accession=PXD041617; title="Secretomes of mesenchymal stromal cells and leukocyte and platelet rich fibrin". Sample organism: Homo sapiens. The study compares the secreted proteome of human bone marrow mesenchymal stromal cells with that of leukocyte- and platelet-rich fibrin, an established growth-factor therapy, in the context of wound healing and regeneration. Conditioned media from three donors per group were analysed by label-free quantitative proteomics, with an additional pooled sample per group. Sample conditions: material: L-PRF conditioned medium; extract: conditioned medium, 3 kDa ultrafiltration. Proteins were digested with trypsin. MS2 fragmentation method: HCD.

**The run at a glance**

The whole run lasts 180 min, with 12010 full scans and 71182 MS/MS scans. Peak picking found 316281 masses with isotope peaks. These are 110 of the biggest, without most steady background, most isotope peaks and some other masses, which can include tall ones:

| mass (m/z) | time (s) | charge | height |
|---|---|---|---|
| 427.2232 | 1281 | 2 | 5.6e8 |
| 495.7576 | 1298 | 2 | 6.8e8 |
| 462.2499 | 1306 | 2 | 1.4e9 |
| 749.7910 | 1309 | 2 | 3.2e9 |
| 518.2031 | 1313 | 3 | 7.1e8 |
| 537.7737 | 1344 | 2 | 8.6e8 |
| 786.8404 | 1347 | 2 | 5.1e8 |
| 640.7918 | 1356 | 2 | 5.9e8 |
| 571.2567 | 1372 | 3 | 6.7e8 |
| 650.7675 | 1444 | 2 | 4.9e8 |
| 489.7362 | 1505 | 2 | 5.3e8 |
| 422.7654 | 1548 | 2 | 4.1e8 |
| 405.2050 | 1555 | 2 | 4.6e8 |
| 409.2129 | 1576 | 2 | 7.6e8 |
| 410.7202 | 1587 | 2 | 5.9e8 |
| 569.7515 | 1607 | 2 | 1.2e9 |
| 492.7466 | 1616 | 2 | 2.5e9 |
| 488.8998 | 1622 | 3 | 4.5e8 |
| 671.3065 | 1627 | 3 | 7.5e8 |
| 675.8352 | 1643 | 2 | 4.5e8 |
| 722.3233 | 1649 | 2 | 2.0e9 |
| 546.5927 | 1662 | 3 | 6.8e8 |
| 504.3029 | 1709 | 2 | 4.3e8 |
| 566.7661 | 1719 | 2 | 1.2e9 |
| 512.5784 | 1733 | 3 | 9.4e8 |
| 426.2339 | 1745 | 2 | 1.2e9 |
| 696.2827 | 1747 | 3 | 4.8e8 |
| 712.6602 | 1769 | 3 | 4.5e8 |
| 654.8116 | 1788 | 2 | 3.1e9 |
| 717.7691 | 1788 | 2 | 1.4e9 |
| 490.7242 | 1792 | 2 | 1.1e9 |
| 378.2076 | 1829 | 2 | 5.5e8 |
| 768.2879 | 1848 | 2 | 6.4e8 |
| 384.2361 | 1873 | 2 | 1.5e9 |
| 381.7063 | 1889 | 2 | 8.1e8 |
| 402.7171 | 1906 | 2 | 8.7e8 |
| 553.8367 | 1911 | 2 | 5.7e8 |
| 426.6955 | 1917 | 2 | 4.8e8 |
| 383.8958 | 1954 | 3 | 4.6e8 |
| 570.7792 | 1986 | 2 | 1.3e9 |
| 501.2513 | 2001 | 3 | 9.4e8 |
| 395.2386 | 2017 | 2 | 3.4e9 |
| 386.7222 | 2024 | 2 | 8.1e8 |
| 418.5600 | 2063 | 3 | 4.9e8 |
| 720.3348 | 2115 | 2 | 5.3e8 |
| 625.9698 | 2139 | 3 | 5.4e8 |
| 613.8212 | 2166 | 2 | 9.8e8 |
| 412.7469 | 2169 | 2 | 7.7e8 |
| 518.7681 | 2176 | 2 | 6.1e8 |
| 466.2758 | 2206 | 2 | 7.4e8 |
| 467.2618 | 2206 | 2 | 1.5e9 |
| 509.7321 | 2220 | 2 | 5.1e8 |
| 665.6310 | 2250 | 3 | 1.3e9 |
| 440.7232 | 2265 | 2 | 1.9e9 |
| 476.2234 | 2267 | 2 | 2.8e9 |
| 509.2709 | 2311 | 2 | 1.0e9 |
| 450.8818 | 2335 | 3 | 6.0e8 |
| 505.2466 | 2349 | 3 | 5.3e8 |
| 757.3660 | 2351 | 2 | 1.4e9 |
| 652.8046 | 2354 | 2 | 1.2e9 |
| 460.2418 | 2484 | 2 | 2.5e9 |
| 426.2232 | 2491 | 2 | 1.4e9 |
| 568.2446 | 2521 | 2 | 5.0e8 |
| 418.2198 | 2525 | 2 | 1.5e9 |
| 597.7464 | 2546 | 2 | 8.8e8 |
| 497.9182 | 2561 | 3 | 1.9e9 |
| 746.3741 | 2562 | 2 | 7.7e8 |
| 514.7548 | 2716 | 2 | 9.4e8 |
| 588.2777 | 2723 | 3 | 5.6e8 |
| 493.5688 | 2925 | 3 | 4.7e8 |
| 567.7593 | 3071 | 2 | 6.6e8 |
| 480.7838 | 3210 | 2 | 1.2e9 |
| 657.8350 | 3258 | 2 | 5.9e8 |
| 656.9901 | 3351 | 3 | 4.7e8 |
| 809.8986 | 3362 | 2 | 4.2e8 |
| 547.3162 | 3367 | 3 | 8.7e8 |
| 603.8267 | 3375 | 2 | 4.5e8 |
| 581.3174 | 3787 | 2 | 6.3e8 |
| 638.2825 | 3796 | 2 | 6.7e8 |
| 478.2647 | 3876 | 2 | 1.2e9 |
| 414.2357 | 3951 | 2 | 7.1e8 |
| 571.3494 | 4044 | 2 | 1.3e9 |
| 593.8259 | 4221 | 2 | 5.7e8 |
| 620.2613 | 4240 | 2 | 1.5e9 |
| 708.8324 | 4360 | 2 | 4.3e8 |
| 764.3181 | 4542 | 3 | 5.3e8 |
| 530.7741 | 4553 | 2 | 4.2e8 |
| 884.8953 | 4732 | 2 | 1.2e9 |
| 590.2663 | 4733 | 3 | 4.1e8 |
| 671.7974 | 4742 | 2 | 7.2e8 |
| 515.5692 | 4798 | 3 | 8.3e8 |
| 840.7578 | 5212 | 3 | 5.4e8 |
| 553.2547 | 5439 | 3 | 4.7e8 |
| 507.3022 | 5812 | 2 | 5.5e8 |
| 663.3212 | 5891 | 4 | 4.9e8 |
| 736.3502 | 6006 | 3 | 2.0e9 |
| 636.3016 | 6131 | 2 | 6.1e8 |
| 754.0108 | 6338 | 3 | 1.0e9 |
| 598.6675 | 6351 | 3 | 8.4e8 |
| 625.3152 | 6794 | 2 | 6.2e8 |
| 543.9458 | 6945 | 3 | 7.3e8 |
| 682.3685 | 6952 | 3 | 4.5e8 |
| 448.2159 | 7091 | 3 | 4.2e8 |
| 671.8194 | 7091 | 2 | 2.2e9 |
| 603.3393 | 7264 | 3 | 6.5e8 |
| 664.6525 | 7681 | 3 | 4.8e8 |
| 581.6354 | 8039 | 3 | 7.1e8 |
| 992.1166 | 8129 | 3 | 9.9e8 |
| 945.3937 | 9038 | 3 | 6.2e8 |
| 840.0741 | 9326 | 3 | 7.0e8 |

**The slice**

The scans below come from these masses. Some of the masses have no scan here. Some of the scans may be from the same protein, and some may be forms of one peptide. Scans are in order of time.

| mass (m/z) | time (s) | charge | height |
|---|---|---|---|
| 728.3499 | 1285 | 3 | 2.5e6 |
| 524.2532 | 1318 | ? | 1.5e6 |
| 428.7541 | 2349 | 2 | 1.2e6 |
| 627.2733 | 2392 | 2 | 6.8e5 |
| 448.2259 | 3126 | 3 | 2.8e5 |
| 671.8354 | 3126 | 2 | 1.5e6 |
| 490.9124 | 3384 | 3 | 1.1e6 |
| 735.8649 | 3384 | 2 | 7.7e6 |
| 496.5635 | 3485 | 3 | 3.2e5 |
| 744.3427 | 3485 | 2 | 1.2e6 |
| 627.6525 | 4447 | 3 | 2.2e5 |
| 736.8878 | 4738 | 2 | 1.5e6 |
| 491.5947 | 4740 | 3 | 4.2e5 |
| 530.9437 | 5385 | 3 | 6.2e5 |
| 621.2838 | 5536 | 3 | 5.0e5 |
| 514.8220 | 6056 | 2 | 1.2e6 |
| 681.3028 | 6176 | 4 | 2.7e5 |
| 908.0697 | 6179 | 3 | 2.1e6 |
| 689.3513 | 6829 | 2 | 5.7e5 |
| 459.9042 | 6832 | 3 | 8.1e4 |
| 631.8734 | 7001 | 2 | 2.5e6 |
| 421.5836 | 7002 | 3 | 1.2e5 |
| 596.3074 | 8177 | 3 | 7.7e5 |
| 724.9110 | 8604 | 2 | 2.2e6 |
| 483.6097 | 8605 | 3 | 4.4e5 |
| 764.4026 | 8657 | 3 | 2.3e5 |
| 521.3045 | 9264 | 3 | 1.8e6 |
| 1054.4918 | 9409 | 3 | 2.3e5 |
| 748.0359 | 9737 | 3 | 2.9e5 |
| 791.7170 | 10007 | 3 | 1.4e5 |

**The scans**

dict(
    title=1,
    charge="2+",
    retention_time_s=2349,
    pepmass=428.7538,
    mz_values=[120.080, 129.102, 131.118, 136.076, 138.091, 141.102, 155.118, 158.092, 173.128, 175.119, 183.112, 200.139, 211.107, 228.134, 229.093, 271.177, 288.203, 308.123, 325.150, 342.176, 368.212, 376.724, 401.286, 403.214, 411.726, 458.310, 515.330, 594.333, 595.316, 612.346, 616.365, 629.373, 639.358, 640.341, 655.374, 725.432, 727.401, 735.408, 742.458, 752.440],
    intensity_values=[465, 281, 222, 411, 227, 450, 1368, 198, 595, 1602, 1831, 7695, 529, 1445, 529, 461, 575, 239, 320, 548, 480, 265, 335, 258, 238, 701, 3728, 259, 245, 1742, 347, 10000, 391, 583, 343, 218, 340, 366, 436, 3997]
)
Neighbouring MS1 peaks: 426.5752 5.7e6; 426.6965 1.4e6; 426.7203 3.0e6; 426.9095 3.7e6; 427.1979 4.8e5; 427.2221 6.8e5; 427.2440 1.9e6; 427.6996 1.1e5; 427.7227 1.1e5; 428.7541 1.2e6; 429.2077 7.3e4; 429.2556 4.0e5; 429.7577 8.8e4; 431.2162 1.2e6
Peak identities:
  175.12 y1 +R
  288.20 y2 +L
  401.29 y3 +L
  458.31 y4 +G
  515.33 y5 +G
  629.37 y6 +N
  742.46 y7 +L
  228.13 b2 +NL
  342.18 b3 +N
  158.09 y1-NH3
  271.18 y2-NH3
  612.35 y6-NH3
  725.43 y7-NH3
  211.11 b2-NH3
  325.15 b3-NH3
  200.14 a2
  229.09 internal NGG
Ranking:
  NLNGGLLR	high
Protein: Inter-alpha-trypsin inhibitor heavy chain H1 (ITIH1, P19827)

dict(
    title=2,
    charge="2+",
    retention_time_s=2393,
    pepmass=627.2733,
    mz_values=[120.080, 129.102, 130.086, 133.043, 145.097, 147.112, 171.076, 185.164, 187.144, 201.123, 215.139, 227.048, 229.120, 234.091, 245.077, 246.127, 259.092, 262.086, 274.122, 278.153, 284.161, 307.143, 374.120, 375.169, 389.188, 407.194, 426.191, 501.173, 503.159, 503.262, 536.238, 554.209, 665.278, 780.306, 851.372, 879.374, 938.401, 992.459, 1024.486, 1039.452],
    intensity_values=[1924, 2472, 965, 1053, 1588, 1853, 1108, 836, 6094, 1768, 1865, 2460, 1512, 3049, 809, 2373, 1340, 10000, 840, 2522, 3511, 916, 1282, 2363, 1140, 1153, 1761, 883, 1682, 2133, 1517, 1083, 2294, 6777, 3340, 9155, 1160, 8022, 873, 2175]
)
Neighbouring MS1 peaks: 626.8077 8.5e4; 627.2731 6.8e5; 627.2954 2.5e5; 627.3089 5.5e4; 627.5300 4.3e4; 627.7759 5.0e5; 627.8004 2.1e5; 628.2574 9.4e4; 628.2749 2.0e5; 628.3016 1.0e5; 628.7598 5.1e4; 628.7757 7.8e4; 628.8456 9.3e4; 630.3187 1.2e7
Peak identities:
  147.11 y1 +K
  278.15 y2 +M
  407.19 y3 +E
  536.24 y4 +E
  665.28 y5 +E
  780.31 y6 +D
  879.37 y7 +V
  992.46 y8 +L
  262.09 b2 +TC(cam)
  375.17 b3 +L
  129.10 y1-H2O
  130.09 y1-NH3
  389.19 y3-H2O
  234.09 a2
  245.08 internal DE
  246.13 internal C(cam)L-CO
  259.09 internal EE
  274.12 internal C(cam)L
  374.12 internal DEE
  503.16 internal DEEE
  133.04 C(cam) immonium
Ranking:
  TC(cam)LVDEEEMK	high
Protein: Inter-alpha-trypsin inhibitor heavy chain H1 (ITIH1, P19827)

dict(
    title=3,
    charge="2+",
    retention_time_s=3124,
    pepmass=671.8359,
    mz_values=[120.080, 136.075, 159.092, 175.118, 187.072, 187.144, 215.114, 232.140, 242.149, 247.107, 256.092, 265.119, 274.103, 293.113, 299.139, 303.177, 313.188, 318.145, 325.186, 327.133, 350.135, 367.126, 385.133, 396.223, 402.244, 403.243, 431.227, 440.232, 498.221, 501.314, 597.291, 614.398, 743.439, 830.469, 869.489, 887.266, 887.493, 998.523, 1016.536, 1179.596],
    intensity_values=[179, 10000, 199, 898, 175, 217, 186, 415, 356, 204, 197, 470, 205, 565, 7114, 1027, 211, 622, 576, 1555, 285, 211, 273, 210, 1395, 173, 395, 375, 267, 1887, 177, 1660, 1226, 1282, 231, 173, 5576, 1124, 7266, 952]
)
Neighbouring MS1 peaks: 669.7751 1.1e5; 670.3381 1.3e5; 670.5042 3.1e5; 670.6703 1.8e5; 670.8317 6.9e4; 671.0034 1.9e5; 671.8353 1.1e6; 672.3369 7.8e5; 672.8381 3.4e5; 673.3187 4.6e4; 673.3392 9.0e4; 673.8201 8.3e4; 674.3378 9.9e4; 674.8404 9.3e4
Peak identities:
  175.12 y1 +R
  232.14 y2 +G
  303.18 y3 +A
  402.24 y4 +V
  501.31 y5 +V
  614.40 y6 +I
  743.44 y7 +E
  830.47 y8 +S
  887.49 y9 +G
  1016.54 y10 +E
  1179.60 y11 +Y
  327.13 b2 +YY
  215.11 y2-NH3
  869.49 y9-H2O
  998.52 y10-H2O
  299.14 a2
  187.07 internal EG
  256.09 internal EGS-H2O
  265.12 internal YE-CO
  274.10 internal EGS
  293.11 internal YE
  350.14 internal YEG
  136.08 Y immonium
Ranking:
  YYEGSEIVVAGR	high
Protein: Inter-alpha-trypsin inhibitor heavy chain H1 (ITIH1, P19827)

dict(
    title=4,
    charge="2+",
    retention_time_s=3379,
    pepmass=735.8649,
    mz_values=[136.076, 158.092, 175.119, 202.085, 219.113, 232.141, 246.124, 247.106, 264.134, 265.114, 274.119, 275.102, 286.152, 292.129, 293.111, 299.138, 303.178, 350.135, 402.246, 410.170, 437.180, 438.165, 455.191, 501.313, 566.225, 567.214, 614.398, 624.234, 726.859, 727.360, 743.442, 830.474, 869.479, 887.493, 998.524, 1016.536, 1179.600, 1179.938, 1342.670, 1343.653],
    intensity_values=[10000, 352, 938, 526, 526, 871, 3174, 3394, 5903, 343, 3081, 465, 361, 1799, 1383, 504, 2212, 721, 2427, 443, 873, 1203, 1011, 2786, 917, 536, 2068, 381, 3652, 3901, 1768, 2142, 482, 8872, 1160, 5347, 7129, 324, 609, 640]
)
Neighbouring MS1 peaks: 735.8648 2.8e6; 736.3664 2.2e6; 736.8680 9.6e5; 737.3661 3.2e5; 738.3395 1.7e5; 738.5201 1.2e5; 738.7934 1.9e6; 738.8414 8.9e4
Relative to scan 3, this peptide measures about 128.06 Da heavier. The peaks in common include scan 3's y4, y5, y6, y7, y8, y9, y10 and y11. Moved by the same mass: scan 3's b2 to 455.19 (b3 here).
Peak identities:
  175.12 y1 +R
  232.14 y2 +G
  303.18 y3 +A
  402.25 y4 +V
  501.31 y5 +V
  614.40 y6 +I
  743.44 y7 +E
  830.47 y8 +S
  887.49 y9 +G
  1016.54 y10 +E
  1179.60 y11 +Y
  1342.67 y12 +Y
  292.13 b2 +QY
  455.19 b3 +Y
  158.09 y1-NH3
  286.15 y3-NH3
  869.48 y9-H2O
  998.52 y10-H2O
  274.12 b2-H2O
  275.10 b2-NH3
  437.18 b3-H2O
  438.17 b3-NH3
  566.23 b4-H2O
  567.21 b4-NH3
  624.23 b5-NH3
  264.13 a2
  726.86 precursor-H2O^2
  293.11 internal YE
  350.14 internal YEG
  136.08 Y immonium
  727.36 precursor-H2O^2 iso1
Ranking:
  QYYEGSEIVVAGR	high
Protein: Inter-alpha-trypsin inhibitor heavy chain H1 (ITIH1, P19827)

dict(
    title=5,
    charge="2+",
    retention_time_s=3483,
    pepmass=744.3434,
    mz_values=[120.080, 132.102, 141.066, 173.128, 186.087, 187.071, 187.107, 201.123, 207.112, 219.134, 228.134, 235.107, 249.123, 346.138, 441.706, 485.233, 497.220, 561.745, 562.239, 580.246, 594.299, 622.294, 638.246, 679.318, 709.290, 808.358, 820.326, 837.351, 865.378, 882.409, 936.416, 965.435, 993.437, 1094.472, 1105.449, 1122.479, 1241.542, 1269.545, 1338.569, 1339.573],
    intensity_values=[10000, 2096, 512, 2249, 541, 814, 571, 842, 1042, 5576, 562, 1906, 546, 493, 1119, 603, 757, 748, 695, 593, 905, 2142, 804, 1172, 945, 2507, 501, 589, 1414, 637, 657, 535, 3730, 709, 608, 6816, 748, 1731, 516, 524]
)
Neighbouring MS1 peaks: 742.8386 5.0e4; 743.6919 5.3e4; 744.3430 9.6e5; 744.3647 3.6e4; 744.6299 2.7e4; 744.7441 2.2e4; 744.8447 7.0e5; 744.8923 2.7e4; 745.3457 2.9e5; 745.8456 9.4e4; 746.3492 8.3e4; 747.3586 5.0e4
Peak identities:
  132.10 y1 +I
  219.13 y2 +S
  187.07 b2 +AD
  485.23 b5 +VQA
  622.29 b6 +H
  679.32 b7 +G
  808.36 b8 +E
  865.38 b9 +G
  993.44 b10 +Q
  497.22 b10^2
  1122.48 b11 +E
  561.75 b11^2
  1269.55 b12 +F
  201.12 y2-H2O
  1105.45 b11-NH3
  1338.57 b13-H2O
  594.30 a6
  186.09 internal GQ
  207.11 internal FS-CO
  228.13 internal VQ
  235.11 internal FS
  120.08 F immonium
  1339.57 b13-H2O iso1
Ranking:
  ADVQAHGEGQEFSI	high
Protein: Inter-alpha-trypsin inhibitor heavy chain H1 (ITIH1, P19827)

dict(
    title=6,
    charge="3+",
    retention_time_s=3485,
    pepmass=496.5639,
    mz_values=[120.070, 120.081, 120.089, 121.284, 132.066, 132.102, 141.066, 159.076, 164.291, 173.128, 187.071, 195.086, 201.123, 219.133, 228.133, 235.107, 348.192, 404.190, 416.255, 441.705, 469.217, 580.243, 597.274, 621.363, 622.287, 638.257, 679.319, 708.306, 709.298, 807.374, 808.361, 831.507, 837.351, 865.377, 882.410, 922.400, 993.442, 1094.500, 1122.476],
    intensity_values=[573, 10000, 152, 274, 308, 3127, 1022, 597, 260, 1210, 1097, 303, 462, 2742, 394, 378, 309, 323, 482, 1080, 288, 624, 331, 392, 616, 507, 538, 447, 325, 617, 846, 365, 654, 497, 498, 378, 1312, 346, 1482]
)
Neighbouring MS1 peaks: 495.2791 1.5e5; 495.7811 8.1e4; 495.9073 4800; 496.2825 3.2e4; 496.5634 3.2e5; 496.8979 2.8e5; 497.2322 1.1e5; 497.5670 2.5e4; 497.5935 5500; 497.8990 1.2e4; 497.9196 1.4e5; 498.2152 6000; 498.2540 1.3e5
Same neutral mass as scan 5, in a different charge state and at about the same time. The peaks in common include that scan's b6, b7, b8, b9, b10, b11, y1 and y2.
Peak identities:
  132.10 y1 +I
  219.13 y2 +S
  187.07 b2 +AD
  622.29 b6
  679.32 b7 +G
  808.36 b8 +E
  865.38 b9 +G
  993.44 b10 +Q
  1122.48 b11 +E
  201.12 y2-H2O
  348.19 y3-H2O
  159.08 a2
  195.09 internal HG
  228.13 internal VQ
  235.11 internal FS
  120.08 F immonium
Ranking:
  ADVQAHGEGQEFSI	high
Protein: Inter-alpha-trypsin inhibitor heavy chain H1 (ITIH1, P19827)

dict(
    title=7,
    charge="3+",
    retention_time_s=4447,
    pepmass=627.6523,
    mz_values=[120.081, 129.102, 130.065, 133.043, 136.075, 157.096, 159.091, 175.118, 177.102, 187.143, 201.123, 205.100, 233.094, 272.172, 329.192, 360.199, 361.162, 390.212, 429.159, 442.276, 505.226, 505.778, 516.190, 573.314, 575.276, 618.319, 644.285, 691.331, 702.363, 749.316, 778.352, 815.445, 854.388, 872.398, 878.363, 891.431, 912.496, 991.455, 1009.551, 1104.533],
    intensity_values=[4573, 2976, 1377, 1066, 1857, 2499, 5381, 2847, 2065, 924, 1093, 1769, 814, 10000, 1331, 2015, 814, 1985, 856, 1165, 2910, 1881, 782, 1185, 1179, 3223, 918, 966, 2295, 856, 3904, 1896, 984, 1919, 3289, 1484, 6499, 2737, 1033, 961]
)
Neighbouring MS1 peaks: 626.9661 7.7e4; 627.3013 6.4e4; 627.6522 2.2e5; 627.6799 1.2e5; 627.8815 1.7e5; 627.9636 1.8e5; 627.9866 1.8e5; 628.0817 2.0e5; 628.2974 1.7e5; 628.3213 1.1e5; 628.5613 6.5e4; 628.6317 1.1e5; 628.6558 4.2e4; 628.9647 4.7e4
Peak identities:
  175.12 y1 +R
  272.17 y2 +P
  329.19 y3 +G
  442.28 y4 +L
  573.31 y5 +M
  702.36 y6 +E
  815.45 y7 +L
  912.50 y8 +P
  1009.55 y9 +P
  872.40 b8
  854.39 b8-H2O
  201.12 a2
  429.16 internal PSED
  516.19 internal PSEDS
Ranking:
  IDKPSEDSPPLEMLGPR	high
Protein: Inter-alpha-trypsin inhibitor heavy chain H1 (ITIH1, P19827)

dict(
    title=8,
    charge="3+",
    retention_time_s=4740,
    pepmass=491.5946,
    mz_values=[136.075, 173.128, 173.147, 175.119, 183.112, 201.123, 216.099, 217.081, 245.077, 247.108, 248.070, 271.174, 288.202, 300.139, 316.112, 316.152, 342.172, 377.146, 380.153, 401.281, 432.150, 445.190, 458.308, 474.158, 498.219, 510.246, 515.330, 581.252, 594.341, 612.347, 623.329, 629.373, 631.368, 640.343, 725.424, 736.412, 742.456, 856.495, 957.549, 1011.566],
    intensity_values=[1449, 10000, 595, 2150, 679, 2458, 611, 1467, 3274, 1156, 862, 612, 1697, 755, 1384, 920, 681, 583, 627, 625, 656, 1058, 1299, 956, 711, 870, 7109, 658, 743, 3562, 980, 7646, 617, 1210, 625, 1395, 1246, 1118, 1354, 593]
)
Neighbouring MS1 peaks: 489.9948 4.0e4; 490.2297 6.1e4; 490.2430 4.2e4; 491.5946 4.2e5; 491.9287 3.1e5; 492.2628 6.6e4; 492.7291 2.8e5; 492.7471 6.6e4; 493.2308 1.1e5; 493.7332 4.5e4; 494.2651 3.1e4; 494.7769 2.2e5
Against scan 1, this peptide measures about 616.27 Da heavier. Shared peaks include scan 1's y1, y2, y3, y4, y5, y6 and y7.
Peak identities:
  175.12 y1 +R
  288.20 y2 +L
  401.28 y3 +L
  458.31 y4 +G
  515.33 y5 +G
  629.37 y6 +N
  742.46 y7 +L
  856.50 y8 +N
  957.55 y9 +T
  201.12 b2 +SL
  316.15 b3 +D
  445.19 b4 +E
  271.17 y2-NH3
  612.35 y6-NH3
  725.42 y7-NH3
  1011.57 y10-NH3
  183.11 b2-H2O
  498.22 b5-H2O
  173.13 a2
  216.10 internal TN
  217.08 internal DE-CO
  245.08 internal DE
  316.11 internal DEA
Ranking:
  SLDEATNLNGGLLR	high
Protein: Inter-alpha-trypsin inhibitor heavy chain H1 (ITIH1, P19827)

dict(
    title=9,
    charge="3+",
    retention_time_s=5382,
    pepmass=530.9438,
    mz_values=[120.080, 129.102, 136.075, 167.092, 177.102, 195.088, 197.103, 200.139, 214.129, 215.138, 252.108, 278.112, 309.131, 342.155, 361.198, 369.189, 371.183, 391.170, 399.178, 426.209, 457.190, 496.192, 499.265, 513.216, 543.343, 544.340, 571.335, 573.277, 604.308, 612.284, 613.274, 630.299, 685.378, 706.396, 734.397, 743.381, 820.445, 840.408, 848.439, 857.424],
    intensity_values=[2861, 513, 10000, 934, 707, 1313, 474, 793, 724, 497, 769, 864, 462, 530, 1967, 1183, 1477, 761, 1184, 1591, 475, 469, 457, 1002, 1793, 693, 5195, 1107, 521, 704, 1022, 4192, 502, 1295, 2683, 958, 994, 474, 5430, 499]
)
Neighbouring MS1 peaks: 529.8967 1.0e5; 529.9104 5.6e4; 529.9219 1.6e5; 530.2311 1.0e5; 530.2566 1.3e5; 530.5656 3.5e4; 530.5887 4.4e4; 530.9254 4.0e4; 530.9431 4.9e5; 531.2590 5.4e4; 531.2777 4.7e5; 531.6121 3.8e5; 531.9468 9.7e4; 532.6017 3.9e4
Peak identities:
  369.19 y3 +HNV
  426.21 y4 +G
  573.28 y5 +F
  630.30 y6 +G
  743.38 y7 +L
  857.42 y8 +N
  214.13 b2 +GR
  361.20 b3 +F
  571.34 b5 +PL
  734.40 b6 +Y
  848.44 b7 +N
  613.27 y6-NH3
  197.10 b2-NH3
  543.34 a5
  820.45 a7
  167.09 internal GH-CO
  195.09 internal GH
  252.11 internal HN
  278.11 internal YN
  309.13 internal GHN
  342.16 internal FGH
  399.18 internal GFGH
  120.08 F immonium
  136.08 Y immonium
Ranking:
  GRFPLYNLGFGHNV	high
Protein: Inter-alpha-trypsin inhibitor heavy chain H1 (ITIH1, P19827)

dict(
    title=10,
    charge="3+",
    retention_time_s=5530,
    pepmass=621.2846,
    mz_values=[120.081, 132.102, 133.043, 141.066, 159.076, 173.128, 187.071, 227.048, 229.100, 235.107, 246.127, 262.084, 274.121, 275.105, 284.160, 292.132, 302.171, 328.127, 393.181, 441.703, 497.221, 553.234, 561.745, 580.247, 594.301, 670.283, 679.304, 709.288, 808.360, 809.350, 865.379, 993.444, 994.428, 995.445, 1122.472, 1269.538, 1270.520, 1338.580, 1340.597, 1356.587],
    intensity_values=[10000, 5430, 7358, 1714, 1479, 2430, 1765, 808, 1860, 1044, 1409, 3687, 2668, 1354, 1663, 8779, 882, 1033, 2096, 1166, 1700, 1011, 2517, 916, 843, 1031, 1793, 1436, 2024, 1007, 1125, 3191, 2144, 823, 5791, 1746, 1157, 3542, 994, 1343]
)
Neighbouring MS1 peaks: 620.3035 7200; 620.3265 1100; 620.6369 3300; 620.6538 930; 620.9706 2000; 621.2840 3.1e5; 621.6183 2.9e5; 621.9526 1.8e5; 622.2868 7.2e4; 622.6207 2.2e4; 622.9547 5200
Against scan 5, this peptide measures about 374.16 Da heavier. Recurring here: that scan's b8, b9, b10, b10^2, b11, b11^2, b12 and y1.
Peak identities:
  132.10 y1 +L
  292.13 y2 +C(cam)
  393.18 y3 +T
  187.07 b2 +AD
  679.30 b7
  808.36 b8 +E
  865.38 b9 +G
  993.44 b10 +Q
  497.22 b10^2
  1122.47 b11 +E
  561.75 b11^2
  1269.54 b12 +F
  1356.59 b13 +S
  274.12 y2-H2O
  553.23 b11-NH3^2
  1338.58 b13-H2O
  670.28 b13-NH3^2
  159.08 a2
  235.11 internal FS
  262.08 internal TC(cam)
  284.16 internal SIT-H2O
  302.17 internal SIT
  120.08 F immonium
  133.04 C(cam) immonium
Ranking:
  ADVQAHGEGQEFSITC(cam)L	high
Protein: Inter-alpha-trypsin inhibitor heavy chain H1 (ITIH1, P19827)

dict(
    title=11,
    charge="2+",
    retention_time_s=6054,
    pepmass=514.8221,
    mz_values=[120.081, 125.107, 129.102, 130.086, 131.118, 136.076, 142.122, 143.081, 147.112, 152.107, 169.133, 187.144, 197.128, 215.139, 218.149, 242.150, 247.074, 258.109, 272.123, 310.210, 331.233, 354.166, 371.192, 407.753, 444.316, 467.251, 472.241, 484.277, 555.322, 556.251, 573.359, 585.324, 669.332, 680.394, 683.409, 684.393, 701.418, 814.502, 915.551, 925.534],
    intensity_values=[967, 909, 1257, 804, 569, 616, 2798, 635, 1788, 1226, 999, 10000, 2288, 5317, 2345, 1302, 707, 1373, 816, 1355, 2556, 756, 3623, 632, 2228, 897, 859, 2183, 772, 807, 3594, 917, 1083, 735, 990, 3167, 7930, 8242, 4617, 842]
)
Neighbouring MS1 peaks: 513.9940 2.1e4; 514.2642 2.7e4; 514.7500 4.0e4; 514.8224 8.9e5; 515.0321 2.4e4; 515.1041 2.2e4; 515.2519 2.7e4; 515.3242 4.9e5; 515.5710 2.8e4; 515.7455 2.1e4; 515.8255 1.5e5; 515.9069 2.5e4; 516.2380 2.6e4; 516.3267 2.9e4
Peak identities:
  147.11 y1 +K
  218.15 y2 +A
  331.23 y3 +L
  444.32 y4 +L
  573.36 y5 +E
  701.42 y6 +Q
  814.50 y7 +I
  407.75 y7^2
  915.55 y8 +T
  215.14 b2 +LT
  585.32 b5 +IQE
  129.10 y1-H2O
  130.09 y1-NH3
  683.41 y6-H2O
  684.39 y6-NH3
  197.13 b2-H2O
  310.21 b3-H2O
  680.39 b6-H2O
  187.14 a2
  242.15 internal IQ
  258.11 internal QE
  371.19 internal IQE
  472.24 internal TIQE
  484.28 internal IQEL
Ranking:
  LTIQELLAK	high
Protein: Inter-alpha-trypsin inhibitor heavy chain H1 (ITIH1, P19827)

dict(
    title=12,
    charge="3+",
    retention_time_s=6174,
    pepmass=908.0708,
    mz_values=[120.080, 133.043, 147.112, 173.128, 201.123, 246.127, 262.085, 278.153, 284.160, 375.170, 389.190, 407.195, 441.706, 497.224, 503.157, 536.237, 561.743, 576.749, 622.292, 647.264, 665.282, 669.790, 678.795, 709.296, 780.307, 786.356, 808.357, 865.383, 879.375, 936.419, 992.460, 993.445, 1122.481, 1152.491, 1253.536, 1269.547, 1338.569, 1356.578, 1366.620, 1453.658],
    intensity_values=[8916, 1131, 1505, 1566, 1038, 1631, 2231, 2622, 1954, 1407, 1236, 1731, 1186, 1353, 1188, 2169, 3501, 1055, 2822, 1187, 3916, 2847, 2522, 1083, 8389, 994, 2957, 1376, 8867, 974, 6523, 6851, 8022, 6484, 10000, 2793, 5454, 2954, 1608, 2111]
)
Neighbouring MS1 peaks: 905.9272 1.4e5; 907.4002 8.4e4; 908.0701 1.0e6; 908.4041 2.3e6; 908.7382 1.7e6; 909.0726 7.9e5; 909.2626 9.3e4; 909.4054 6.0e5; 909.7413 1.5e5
Against scan 10, this peptide measures about 860.36 Da heavier. Shared peaks include scan 10's b8, b9, b10, b10^2, b11, b11^2, b12 and b13. Shifted by that mass: scan 10's y1 to 992.46 (y8 here), y2 to 1152.49 (y9 here), y3 to 1253.54 (y10 here).
Peak identities:
  147.11 y1 +K
  278.15 y2 +M
  407.20 y3 +E
  536.24 y4 +E
  665.28 y5 +E
  780.31 y6 +D
  879.38 y7 +V
  992.46 y8 +L
  1152.49 y9 +C(cam)
  576.75 y9^2
  1253.54 y10 +T
  1366.62 y11 +I
  1453.66 y12 +S
  622.29 b6
  808.36 b8 +GE
  865.38 b9 +G
  993.45 b10 +Q
  497.22 b10^2
  1122.48 b11 +E
  561.74 b11^2
  1269.55 b12 +F
  1356.58 b13 +S
  678.80 b13^2
  647.26 y5-H2O
  1338.57 b13-H2O
  669.79 b13-H2O^2
  173.13 internal SI-CO
  201.12 internal SI
  262.09 internal TC(cam)
  375.17 internal ITC(cam)
  120.08 F immonium
  133.04 C(cam) immonium
Ranking:
  ADVQAHGEGQEFSITC(cam)LVDEEEMK	high
Protein: Inter-alpha-trypsin inhibitor heavy chain H1 (ITIH1, P19827)

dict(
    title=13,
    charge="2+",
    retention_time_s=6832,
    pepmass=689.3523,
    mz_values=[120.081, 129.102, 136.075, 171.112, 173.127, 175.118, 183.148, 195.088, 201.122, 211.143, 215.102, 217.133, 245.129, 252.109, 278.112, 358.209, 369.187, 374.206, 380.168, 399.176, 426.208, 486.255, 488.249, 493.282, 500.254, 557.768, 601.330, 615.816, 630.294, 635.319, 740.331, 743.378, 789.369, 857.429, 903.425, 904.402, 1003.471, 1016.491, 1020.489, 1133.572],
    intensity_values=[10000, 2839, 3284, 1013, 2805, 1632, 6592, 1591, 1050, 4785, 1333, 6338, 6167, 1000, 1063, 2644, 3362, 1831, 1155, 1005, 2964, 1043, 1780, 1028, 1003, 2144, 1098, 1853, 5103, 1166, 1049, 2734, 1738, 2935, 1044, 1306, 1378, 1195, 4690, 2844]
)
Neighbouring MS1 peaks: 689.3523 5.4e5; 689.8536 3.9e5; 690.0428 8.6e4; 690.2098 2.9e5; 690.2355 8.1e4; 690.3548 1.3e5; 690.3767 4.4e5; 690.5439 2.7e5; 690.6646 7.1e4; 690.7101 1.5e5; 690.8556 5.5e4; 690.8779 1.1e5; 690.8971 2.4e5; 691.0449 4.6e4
Relative to scan 9, this peptide measures about 213.12 Da lighter. Shared peaks include scan 9's y3, y4, y6, y7 and y8. Moved by the same mass: that scan's b5 to 358.21 (b3 here), b7 to 635.32 (b5 here).
Peak identities:
  369.19 y3 +HNV
  426.21 y4 +G
  630.29 y6 +GF
  743.38 y7 +L
  857.43 y8 +N
  1020.49 y9 +Y
  1133.57 y10 +L
  615.82 y11^2 +P
  245.13 b2 +FP
  358.21 b3 +L
  635.32 b5 +YN
  215.10 y2-NH3
  1003.47 y9-NH3
  217.13 a2
  171.11 internal LG
  183.15 internal PL-CO
  195.09 internal GH
  211.14 internal PL
  252.11 internal HN
  278.11 internal YN
  374.21 internal PLY
  399.18 internal GFGH
  488.25 internal PLYN
  601.33 internal PLYNL
  120.08 F immonium
  136.08 Y immonium
Ranking:
  FPLYNLGFGHNV	high
Protein: Inter-alpha-trypsin inhibitor heavy chain H1 (ITIH1, P19827)

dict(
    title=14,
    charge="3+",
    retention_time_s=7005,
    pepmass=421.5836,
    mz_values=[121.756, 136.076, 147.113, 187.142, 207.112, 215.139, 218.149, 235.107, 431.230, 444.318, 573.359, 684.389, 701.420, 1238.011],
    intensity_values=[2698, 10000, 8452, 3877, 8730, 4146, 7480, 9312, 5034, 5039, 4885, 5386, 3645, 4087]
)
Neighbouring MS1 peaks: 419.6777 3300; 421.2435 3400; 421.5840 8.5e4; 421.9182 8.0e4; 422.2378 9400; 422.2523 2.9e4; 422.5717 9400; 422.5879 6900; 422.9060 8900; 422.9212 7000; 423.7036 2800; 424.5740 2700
Relative to scan 11, the neutral mass is about 234.10 Da heavier. Shared peaks include that scan's y1, y2, y4, y5 and y6.
Peak identities:
  147.11 y1 +K
  218.15 y2 +A
  444.32 y4 +LL
  573.36 y5 +E
  701.42 y6 +Q
  235.11 b2 +AY
  684.39 y6-NH3
  431.23 b4-H2O
  207.11 a2
  215.14 internal LT
  136.08 Y immonium
Ranking:
  AYLTIQELLAK	high
Protein: Inter-alpha-trypsin inhibitor heavy chain H1 (ITIH1, P19827)

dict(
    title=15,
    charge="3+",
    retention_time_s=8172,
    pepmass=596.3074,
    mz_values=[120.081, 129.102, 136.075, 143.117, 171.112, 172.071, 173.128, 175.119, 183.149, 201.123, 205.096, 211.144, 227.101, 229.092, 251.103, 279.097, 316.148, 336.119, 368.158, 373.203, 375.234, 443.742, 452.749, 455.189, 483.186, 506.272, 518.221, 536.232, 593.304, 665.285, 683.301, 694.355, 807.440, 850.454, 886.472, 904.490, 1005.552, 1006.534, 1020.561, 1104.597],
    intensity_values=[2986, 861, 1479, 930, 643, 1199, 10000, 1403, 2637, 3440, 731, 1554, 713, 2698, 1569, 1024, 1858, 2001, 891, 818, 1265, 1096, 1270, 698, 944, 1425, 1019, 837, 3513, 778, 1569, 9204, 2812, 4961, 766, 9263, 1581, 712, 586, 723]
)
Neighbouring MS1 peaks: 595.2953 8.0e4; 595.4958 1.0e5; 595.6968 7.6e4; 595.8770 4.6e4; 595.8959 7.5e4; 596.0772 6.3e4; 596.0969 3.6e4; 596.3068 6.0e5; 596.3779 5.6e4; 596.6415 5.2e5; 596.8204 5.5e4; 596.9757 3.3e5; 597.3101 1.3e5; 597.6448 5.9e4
Peak identities:
  175.12 y1 +R
  375.23 y3 +SI
  506.27 y4 +M
  593.30 y5 +S
  694.36 y6 +T
  807.44 y7 +L
  904.49 y8 +P
  452.75 y8^2
  1005.55 y9 +T
  1104.60 y10 +V
  201.12 b2 +SL
  316.15 b3 +D
  536.23 b5 +YG
  683.30 b6 +F
  886.47 y8-H2O
  443.74 y8-H2O^2
  518.22 b5-H2O
  665.29 b6-H2O
  173.13 a2
  183.15 internal PL-CO
  205.10 internal GF
  211.14 internal PL
  251.10 internal DY-CO
  279.10 internal DY
  336.12 internal DYG
  368.16 internal YGF
  483.19 internal DYGF
  120.08 F immonium
  136.08 Y immonium
Ranking:
  SLDYGFVTPLTSMSIR	high
Protein: Inter-alpha-trypsin inhibitor heavy chain H1 (ITIH1, P19827)

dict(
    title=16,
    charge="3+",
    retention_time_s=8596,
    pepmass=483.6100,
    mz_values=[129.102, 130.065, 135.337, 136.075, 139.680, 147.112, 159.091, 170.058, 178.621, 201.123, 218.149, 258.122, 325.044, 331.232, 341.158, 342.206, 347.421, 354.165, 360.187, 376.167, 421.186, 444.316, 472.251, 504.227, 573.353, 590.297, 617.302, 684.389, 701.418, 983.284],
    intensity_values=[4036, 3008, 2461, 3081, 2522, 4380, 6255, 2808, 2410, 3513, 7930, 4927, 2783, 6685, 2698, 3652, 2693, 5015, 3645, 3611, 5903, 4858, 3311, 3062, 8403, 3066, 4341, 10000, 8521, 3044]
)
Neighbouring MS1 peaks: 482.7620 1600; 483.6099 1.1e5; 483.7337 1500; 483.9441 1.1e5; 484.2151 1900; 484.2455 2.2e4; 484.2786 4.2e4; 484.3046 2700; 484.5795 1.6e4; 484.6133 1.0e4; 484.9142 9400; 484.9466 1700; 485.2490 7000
Relative to scan 14, the neutral mass is about 186.08 Da heavier. Recurring here: scan 14's y1, y2, y4, y5 and y6. Moved by the same mass: that scan's b2 to 421.19 (b3 here).
Peak identities:
  147.11 y1 +K
  218.15 y2 +A
  331.23 y3 +L
  444.32 y4 +L
  573.35 y5 +E
  701.42 y6 +Q
  258.12 b2 +WA
  421.19 b3 +Y
  129.10 y1-H2O
  201.12 y2-NH3
  684.39 y6-NH3
  342.21 y6-H2O^2
  617.30 b5-H2O
  136.08 Y immonium
  159.09 W immonium
Ranking:
  WAYLTIQELLAK	high
Protein: Inter-alpha-trypsin inhibitor heavy chain H1 (ITIH1, P19827)

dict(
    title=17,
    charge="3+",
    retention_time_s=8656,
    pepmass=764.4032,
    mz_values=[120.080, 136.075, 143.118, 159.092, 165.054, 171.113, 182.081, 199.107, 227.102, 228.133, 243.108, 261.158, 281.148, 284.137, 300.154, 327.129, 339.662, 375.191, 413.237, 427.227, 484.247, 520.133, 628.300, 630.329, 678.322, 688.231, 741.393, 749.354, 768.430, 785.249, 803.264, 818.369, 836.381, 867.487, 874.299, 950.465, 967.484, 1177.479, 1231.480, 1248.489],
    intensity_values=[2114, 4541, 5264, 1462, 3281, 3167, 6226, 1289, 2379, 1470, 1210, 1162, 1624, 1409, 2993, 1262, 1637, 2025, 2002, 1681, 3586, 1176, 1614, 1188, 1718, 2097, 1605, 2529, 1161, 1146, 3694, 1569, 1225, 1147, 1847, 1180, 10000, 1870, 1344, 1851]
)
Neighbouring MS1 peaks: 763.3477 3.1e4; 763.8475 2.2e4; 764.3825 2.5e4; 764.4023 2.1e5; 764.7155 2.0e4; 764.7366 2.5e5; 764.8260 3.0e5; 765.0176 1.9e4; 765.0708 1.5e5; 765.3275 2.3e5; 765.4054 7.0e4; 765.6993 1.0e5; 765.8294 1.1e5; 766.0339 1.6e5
Peak identities:
  427.23 y4
  628.30 y6 +SN
  741.39 y7 +L
  967.48 y9 +PE
  484.25 y9^2
  171.11 b2 +GI
  300.15 b3 +E
  413.24 b4 +I
  768.43 b7 +LNQ
  867.49 b8 +V
  950.47 y9-NH3
  143.12 a2
  678.32 internal PELSNH
Ranking:
  GIEILNQVQESLPELSNHASI	fairly high
Protein: Inter-alpha-trypsin inhibitor heavy chain H1 (ITIH1, P19827)

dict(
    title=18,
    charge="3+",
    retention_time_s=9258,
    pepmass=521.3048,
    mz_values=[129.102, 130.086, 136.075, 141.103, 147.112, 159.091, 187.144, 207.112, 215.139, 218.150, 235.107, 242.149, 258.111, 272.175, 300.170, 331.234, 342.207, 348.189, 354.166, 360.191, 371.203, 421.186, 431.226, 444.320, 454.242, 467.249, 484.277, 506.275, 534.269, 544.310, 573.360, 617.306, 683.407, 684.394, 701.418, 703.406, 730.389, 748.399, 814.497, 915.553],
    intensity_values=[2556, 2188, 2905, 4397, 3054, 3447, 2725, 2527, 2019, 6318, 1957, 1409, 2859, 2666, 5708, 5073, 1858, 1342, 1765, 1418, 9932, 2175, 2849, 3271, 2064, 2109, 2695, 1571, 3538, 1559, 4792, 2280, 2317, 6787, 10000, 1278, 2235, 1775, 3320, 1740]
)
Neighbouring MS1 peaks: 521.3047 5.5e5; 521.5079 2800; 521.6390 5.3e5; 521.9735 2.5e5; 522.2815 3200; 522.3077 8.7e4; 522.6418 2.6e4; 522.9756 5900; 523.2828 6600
Against scan 16, the neutral mass is about 113.08 Da heavier. The peaks in common include that scan's y1, y2, y3, y4, y5 and y6. Shifted by that mass: scan 16's b2 to 371.20 (b3 here), b3 to 534.27 (b4 here).
Peak identities:
  147.11 y1 +K
  218.15 y2 +A
  331.23 y3 +L
  444.32 y4 +L
  573.36 y5 +E
  701.42 y6 +Q
  814.50 y7 +I
  915.55 y8 +T
  300.17 b2 +LW
  371.20 b3 +A
  534.27 b4 +Y
  748.40 b6 +LT
  129.10 y1-H2O
  130.09 y1-NH3
  683.41 y6-H2O
  684.39 y6-NH3
  342.21 y6-H2O^2
  730.39 b6-H2O
  272.18 a2
  506.28 a4
  187.14 internal LT-CO
  207.11 internal AY-CO
  215.14 internal LT
  235.11 internal AY
  242.15 internal IQ
  348.19 internal AYL
  421.19 internal WAY
  484.28 internal IQEL
  136.08 Y immonium
  159.09 W immonium
Ranking:
  LWAYLTIQELLAK	high
Protein: Inter-alpha-trypsin inhibitor heavy chain H1 (ITIH1, P19827)

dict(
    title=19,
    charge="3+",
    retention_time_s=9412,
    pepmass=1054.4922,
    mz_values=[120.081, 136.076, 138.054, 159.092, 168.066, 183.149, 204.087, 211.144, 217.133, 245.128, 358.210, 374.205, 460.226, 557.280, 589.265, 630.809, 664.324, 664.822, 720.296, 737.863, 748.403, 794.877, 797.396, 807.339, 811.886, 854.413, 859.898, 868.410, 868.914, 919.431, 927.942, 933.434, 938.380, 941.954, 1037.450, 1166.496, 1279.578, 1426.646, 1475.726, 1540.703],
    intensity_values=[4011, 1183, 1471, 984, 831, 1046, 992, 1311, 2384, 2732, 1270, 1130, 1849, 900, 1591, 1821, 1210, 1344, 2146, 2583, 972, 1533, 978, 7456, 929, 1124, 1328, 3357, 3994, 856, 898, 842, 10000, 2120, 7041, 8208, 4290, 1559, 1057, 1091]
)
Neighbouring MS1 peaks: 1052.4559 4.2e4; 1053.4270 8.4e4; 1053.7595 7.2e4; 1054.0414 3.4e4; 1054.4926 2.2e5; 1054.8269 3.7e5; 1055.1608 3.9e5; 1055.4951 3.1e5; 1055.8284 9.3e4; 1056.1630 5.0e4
Peak identities:
  460.23 y4
  589.27 y5 +E
  720.30 y6 +M
  807.34 y7 +S
  938.38 y8 +M
  1037.45 y9 +V
  1166.50 y10 +E
  1279.58 y11 +L
  1426.65 y12 +F
  1540.70 y13 +N
  245.13 b2 +FP
  358.21 b3 +L
  748.40 b6 +YNL
  630.81 b11^2
  737.86 b13^2 +VD
  868.41 b15^2 +FN
  941.95 b16^2 +F
  859.90 b15-NH3^2
  933.43 b16-NH3^2
  217.13 a2
  183.15 internal PL-CO
  211.14 internal PL
  374.21 internal PLY
  120.08 F immonium
  136.08 Y immonium
  868.91 b15^2 iso1
Ranking:
  FPLYNLGFGHNVDFNFLEVMSMENNGR	high
Protein: Inter-alpha-trypsin inhibitor heavy chain H1 (ITIH1, P19827)

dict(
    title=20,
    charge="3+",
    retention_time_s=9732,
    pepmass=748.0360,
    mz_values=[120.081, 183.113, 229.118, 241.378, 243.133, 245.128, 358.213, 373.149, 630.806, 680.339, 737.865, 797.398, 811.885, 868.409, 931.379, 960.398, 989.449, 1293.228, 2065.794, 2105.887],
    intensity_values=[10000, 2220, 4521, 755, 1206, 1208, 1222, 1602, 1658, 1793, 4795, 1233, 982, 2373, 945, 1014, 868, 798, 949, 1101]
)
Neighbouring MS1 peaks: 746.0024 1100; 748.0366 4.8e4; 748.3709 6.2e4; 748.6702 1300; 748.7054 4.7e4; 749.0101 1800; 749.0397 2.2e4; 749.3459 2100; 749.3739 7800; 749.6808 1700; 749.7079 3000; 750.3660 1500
Against scan 19, this peptide measures about 919.37 Da lighter. The peaks in common include that scan's b2, b3, b11^2, b13^2 and b15^2.
Peak identities:
  245.13 b2 +FP
  358.21 b3 +L
  630.81 b11^2
  680.34 b12^2 +V
  737.87 b13^2 +D
  868.41 b15^2 +FN
  229.12 y2-H2O
  243.13 internal LE
  120.08 F immonium
Ranking:
  FPLYNLGFGHNVDFNFLEV	fairly high
Protein: Inter-alpha-trypsin inhibitor heavy chain H1 (ITIH1, P19827)

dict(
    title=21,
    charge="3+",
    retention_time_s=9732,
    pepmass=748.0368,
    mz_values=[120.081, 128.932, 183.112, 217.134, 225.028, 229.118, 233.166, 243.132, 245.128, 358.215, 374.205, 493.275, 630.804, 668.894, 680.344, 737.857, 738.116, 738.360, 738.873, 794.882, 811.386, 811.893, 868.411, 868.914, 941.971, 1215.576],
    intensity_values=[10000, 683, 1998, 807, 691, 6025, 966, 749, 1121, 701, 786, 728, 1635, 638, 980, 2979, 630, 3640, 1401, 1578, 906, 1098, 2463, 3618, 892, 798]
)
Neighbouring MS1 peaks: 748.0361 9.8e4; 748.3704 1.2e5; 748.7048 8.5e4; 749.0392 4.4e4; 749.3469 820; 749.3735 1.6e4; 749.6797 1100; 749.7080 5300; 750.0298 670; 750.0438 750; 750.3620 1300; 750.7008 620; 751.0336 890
Same precursor as scan 20 and at about the same time. Shared peaks include scan 20's b2, b3, b11^2, b12^2, b13^2 and b15^2.
Peak identities:
  245.13 b2 +FP
  358.22 b3 +L
  630.80 b11^2
  680.34 b12^2 +V
  737.86 b13^2 +D
  811.39 b14^2 +F
  868.41 b15^2 +N
  229.12 y2-H2O
  1215.58 y10-H2O
  217.13 a2
  243.13 internal LE
  374.21 internal PLY
  120.08 F immonium
  738.36 b13^2 iso1
  811.89 b14^2 iso1
  868.91 b15^2 iso1
Ranking:
  FPLYNLGFGHNVDFNFLEV	fairly high
Protein: Inter-alpha-trypsin inhibitor heavy chain H1 (ITIH1, P19827)

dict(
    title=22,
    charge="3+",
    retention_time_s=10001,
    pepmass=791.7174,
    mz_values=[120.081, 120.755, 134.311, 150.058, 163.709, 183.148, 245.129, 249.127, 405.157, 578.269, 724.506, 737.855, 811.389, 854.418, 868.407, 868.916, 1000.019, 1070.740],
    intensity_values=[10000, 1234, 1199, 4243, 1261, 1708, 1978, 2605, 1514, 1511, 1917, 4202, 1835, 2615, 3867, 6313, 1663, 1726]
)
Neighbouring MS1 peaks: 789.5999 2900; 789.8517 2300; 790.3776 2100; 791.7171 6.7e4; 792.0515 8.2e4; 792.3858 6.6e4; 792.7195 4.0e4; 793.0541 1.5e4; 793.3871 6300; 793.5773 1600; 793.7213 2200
Relative to scan 21, this peptide measures about 131.04 Da heavier. Recurring here: that scan's b2, b13^2, b14^2 and b15^2.
Peak identities:
  150.06 y1 +M
  249.13 y2 +V
  245.13 b2 +FP
  737.86 b13^2
  811.39 b14^2 +F
  868.41 b15^2 +N
  120.08 F immonium
  868.92 b15^2 iso1
Ranking:
  FPLYNLGFGHNVDFNFLEVM	fairly high
Protein: Inter-alpha-trypsin inhibitor heavy chain H1 (ITIH1, P19827)

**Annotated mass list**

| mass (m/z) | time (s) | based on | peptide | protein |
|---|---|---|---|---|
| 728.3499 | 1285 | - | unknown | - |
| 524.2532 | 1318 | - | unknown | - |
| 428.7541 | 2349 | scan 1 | NLNGGLLR | ITIH1 |
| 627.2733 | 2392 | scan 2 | TC(cam)LVDEEEMK | ITIH1 |
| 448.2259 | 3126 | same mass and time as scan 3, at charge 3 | YYEGSEIVVAGR | ITIH1 |
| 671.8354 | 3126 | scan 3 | YYEGSEIVVAGR | ITIH1 |
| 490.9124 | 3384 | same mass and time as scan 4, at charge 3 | QYYEGSEIVVAGR | ITIH1 |
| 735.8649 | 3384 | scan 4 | QYYEGSEIVVAGR | ITIH1 |
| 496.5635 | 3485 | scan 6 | ADVQAHGEGQEFSI | ITIH1 |
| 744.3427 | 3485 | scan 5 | ADVQAHGEGQEFSI | ITIH1 |
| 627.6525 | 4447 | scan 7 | IDKPSEDSPPLEMLGPR | ITIH1 |
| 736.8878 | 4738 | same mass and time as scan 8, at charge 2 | SLDEATNLNGGLLR | ITIH1 |
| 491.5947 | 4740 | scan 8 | SLDEATNLNGGLLR | ITIH1 |
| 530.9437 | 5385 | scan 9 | GRFPLYNLGFGHNV | ITIH1 |
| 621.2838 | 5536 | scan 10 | ADVQAHGEGQEFSITC(cam)L | ITIH1 |
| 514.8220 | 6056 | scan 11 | LTIQELLAK | ITIH1 |
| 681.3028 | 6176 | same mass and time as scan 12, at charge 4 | ADVQAHGEGQEFSITC(cam)LVDEEEMK | ITIH1 |
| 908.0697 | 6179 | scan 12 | ADVQAHGEGQEFSITC(cam)LVDEEEMK | ITIH1 |
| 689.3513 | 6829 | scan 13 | FPLYNLGFGHNV | ITIH1 |
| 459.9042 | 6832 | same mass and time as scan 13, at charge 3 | FPLYNLGFGHNV | ITIH1 |
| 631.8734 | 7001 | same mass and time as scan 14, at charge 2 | AYLTIQELLAK | ITIH1 |
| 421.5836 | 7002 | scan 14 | AYLTIQELLAK | ITIH1 |
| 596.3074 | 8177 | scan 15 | SLDYGFVTPLTSMSIR | ITIH1 |
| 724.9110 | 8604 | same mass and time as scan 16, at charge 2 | WAYLTIQELLAK | ITIH1 |
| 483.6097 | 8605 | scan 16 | WAYLTIQELLAK | ITIH1 |
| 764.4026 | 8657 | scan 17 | GIEILNQVQESLPELSNHASI | ITIH1 |
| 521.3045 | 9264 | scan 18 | LWAYLTIQELLAK | ITIH1 |
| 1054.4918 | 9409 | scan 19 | FPLYNLGFGHNVDFNFLEVMSMENNGR | ITIH1 |
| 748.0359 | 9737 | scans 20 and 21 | FPLYNLGFGHNVDFNFLEV | ITIH1 |
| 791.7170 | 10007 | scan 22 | FPLYNLGFGHNVDFNFLEVM | ITIH1 |

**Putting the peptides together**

- Scans 1, 2, 3, 4, 5, 6, 7, 8, 9, 10, 11, 12, 13, 14, 15, 16, 17, 18, 19, 20, 21 and 22: 20 peptides of Inter-alpha-trypsin inhibitor heavy chain H1 (ITIH1, P19827). These scans cover residues 363-397, 426-454, 502-514, 525-548, 565-577, 597-612 and 624-640 of its 911 residues.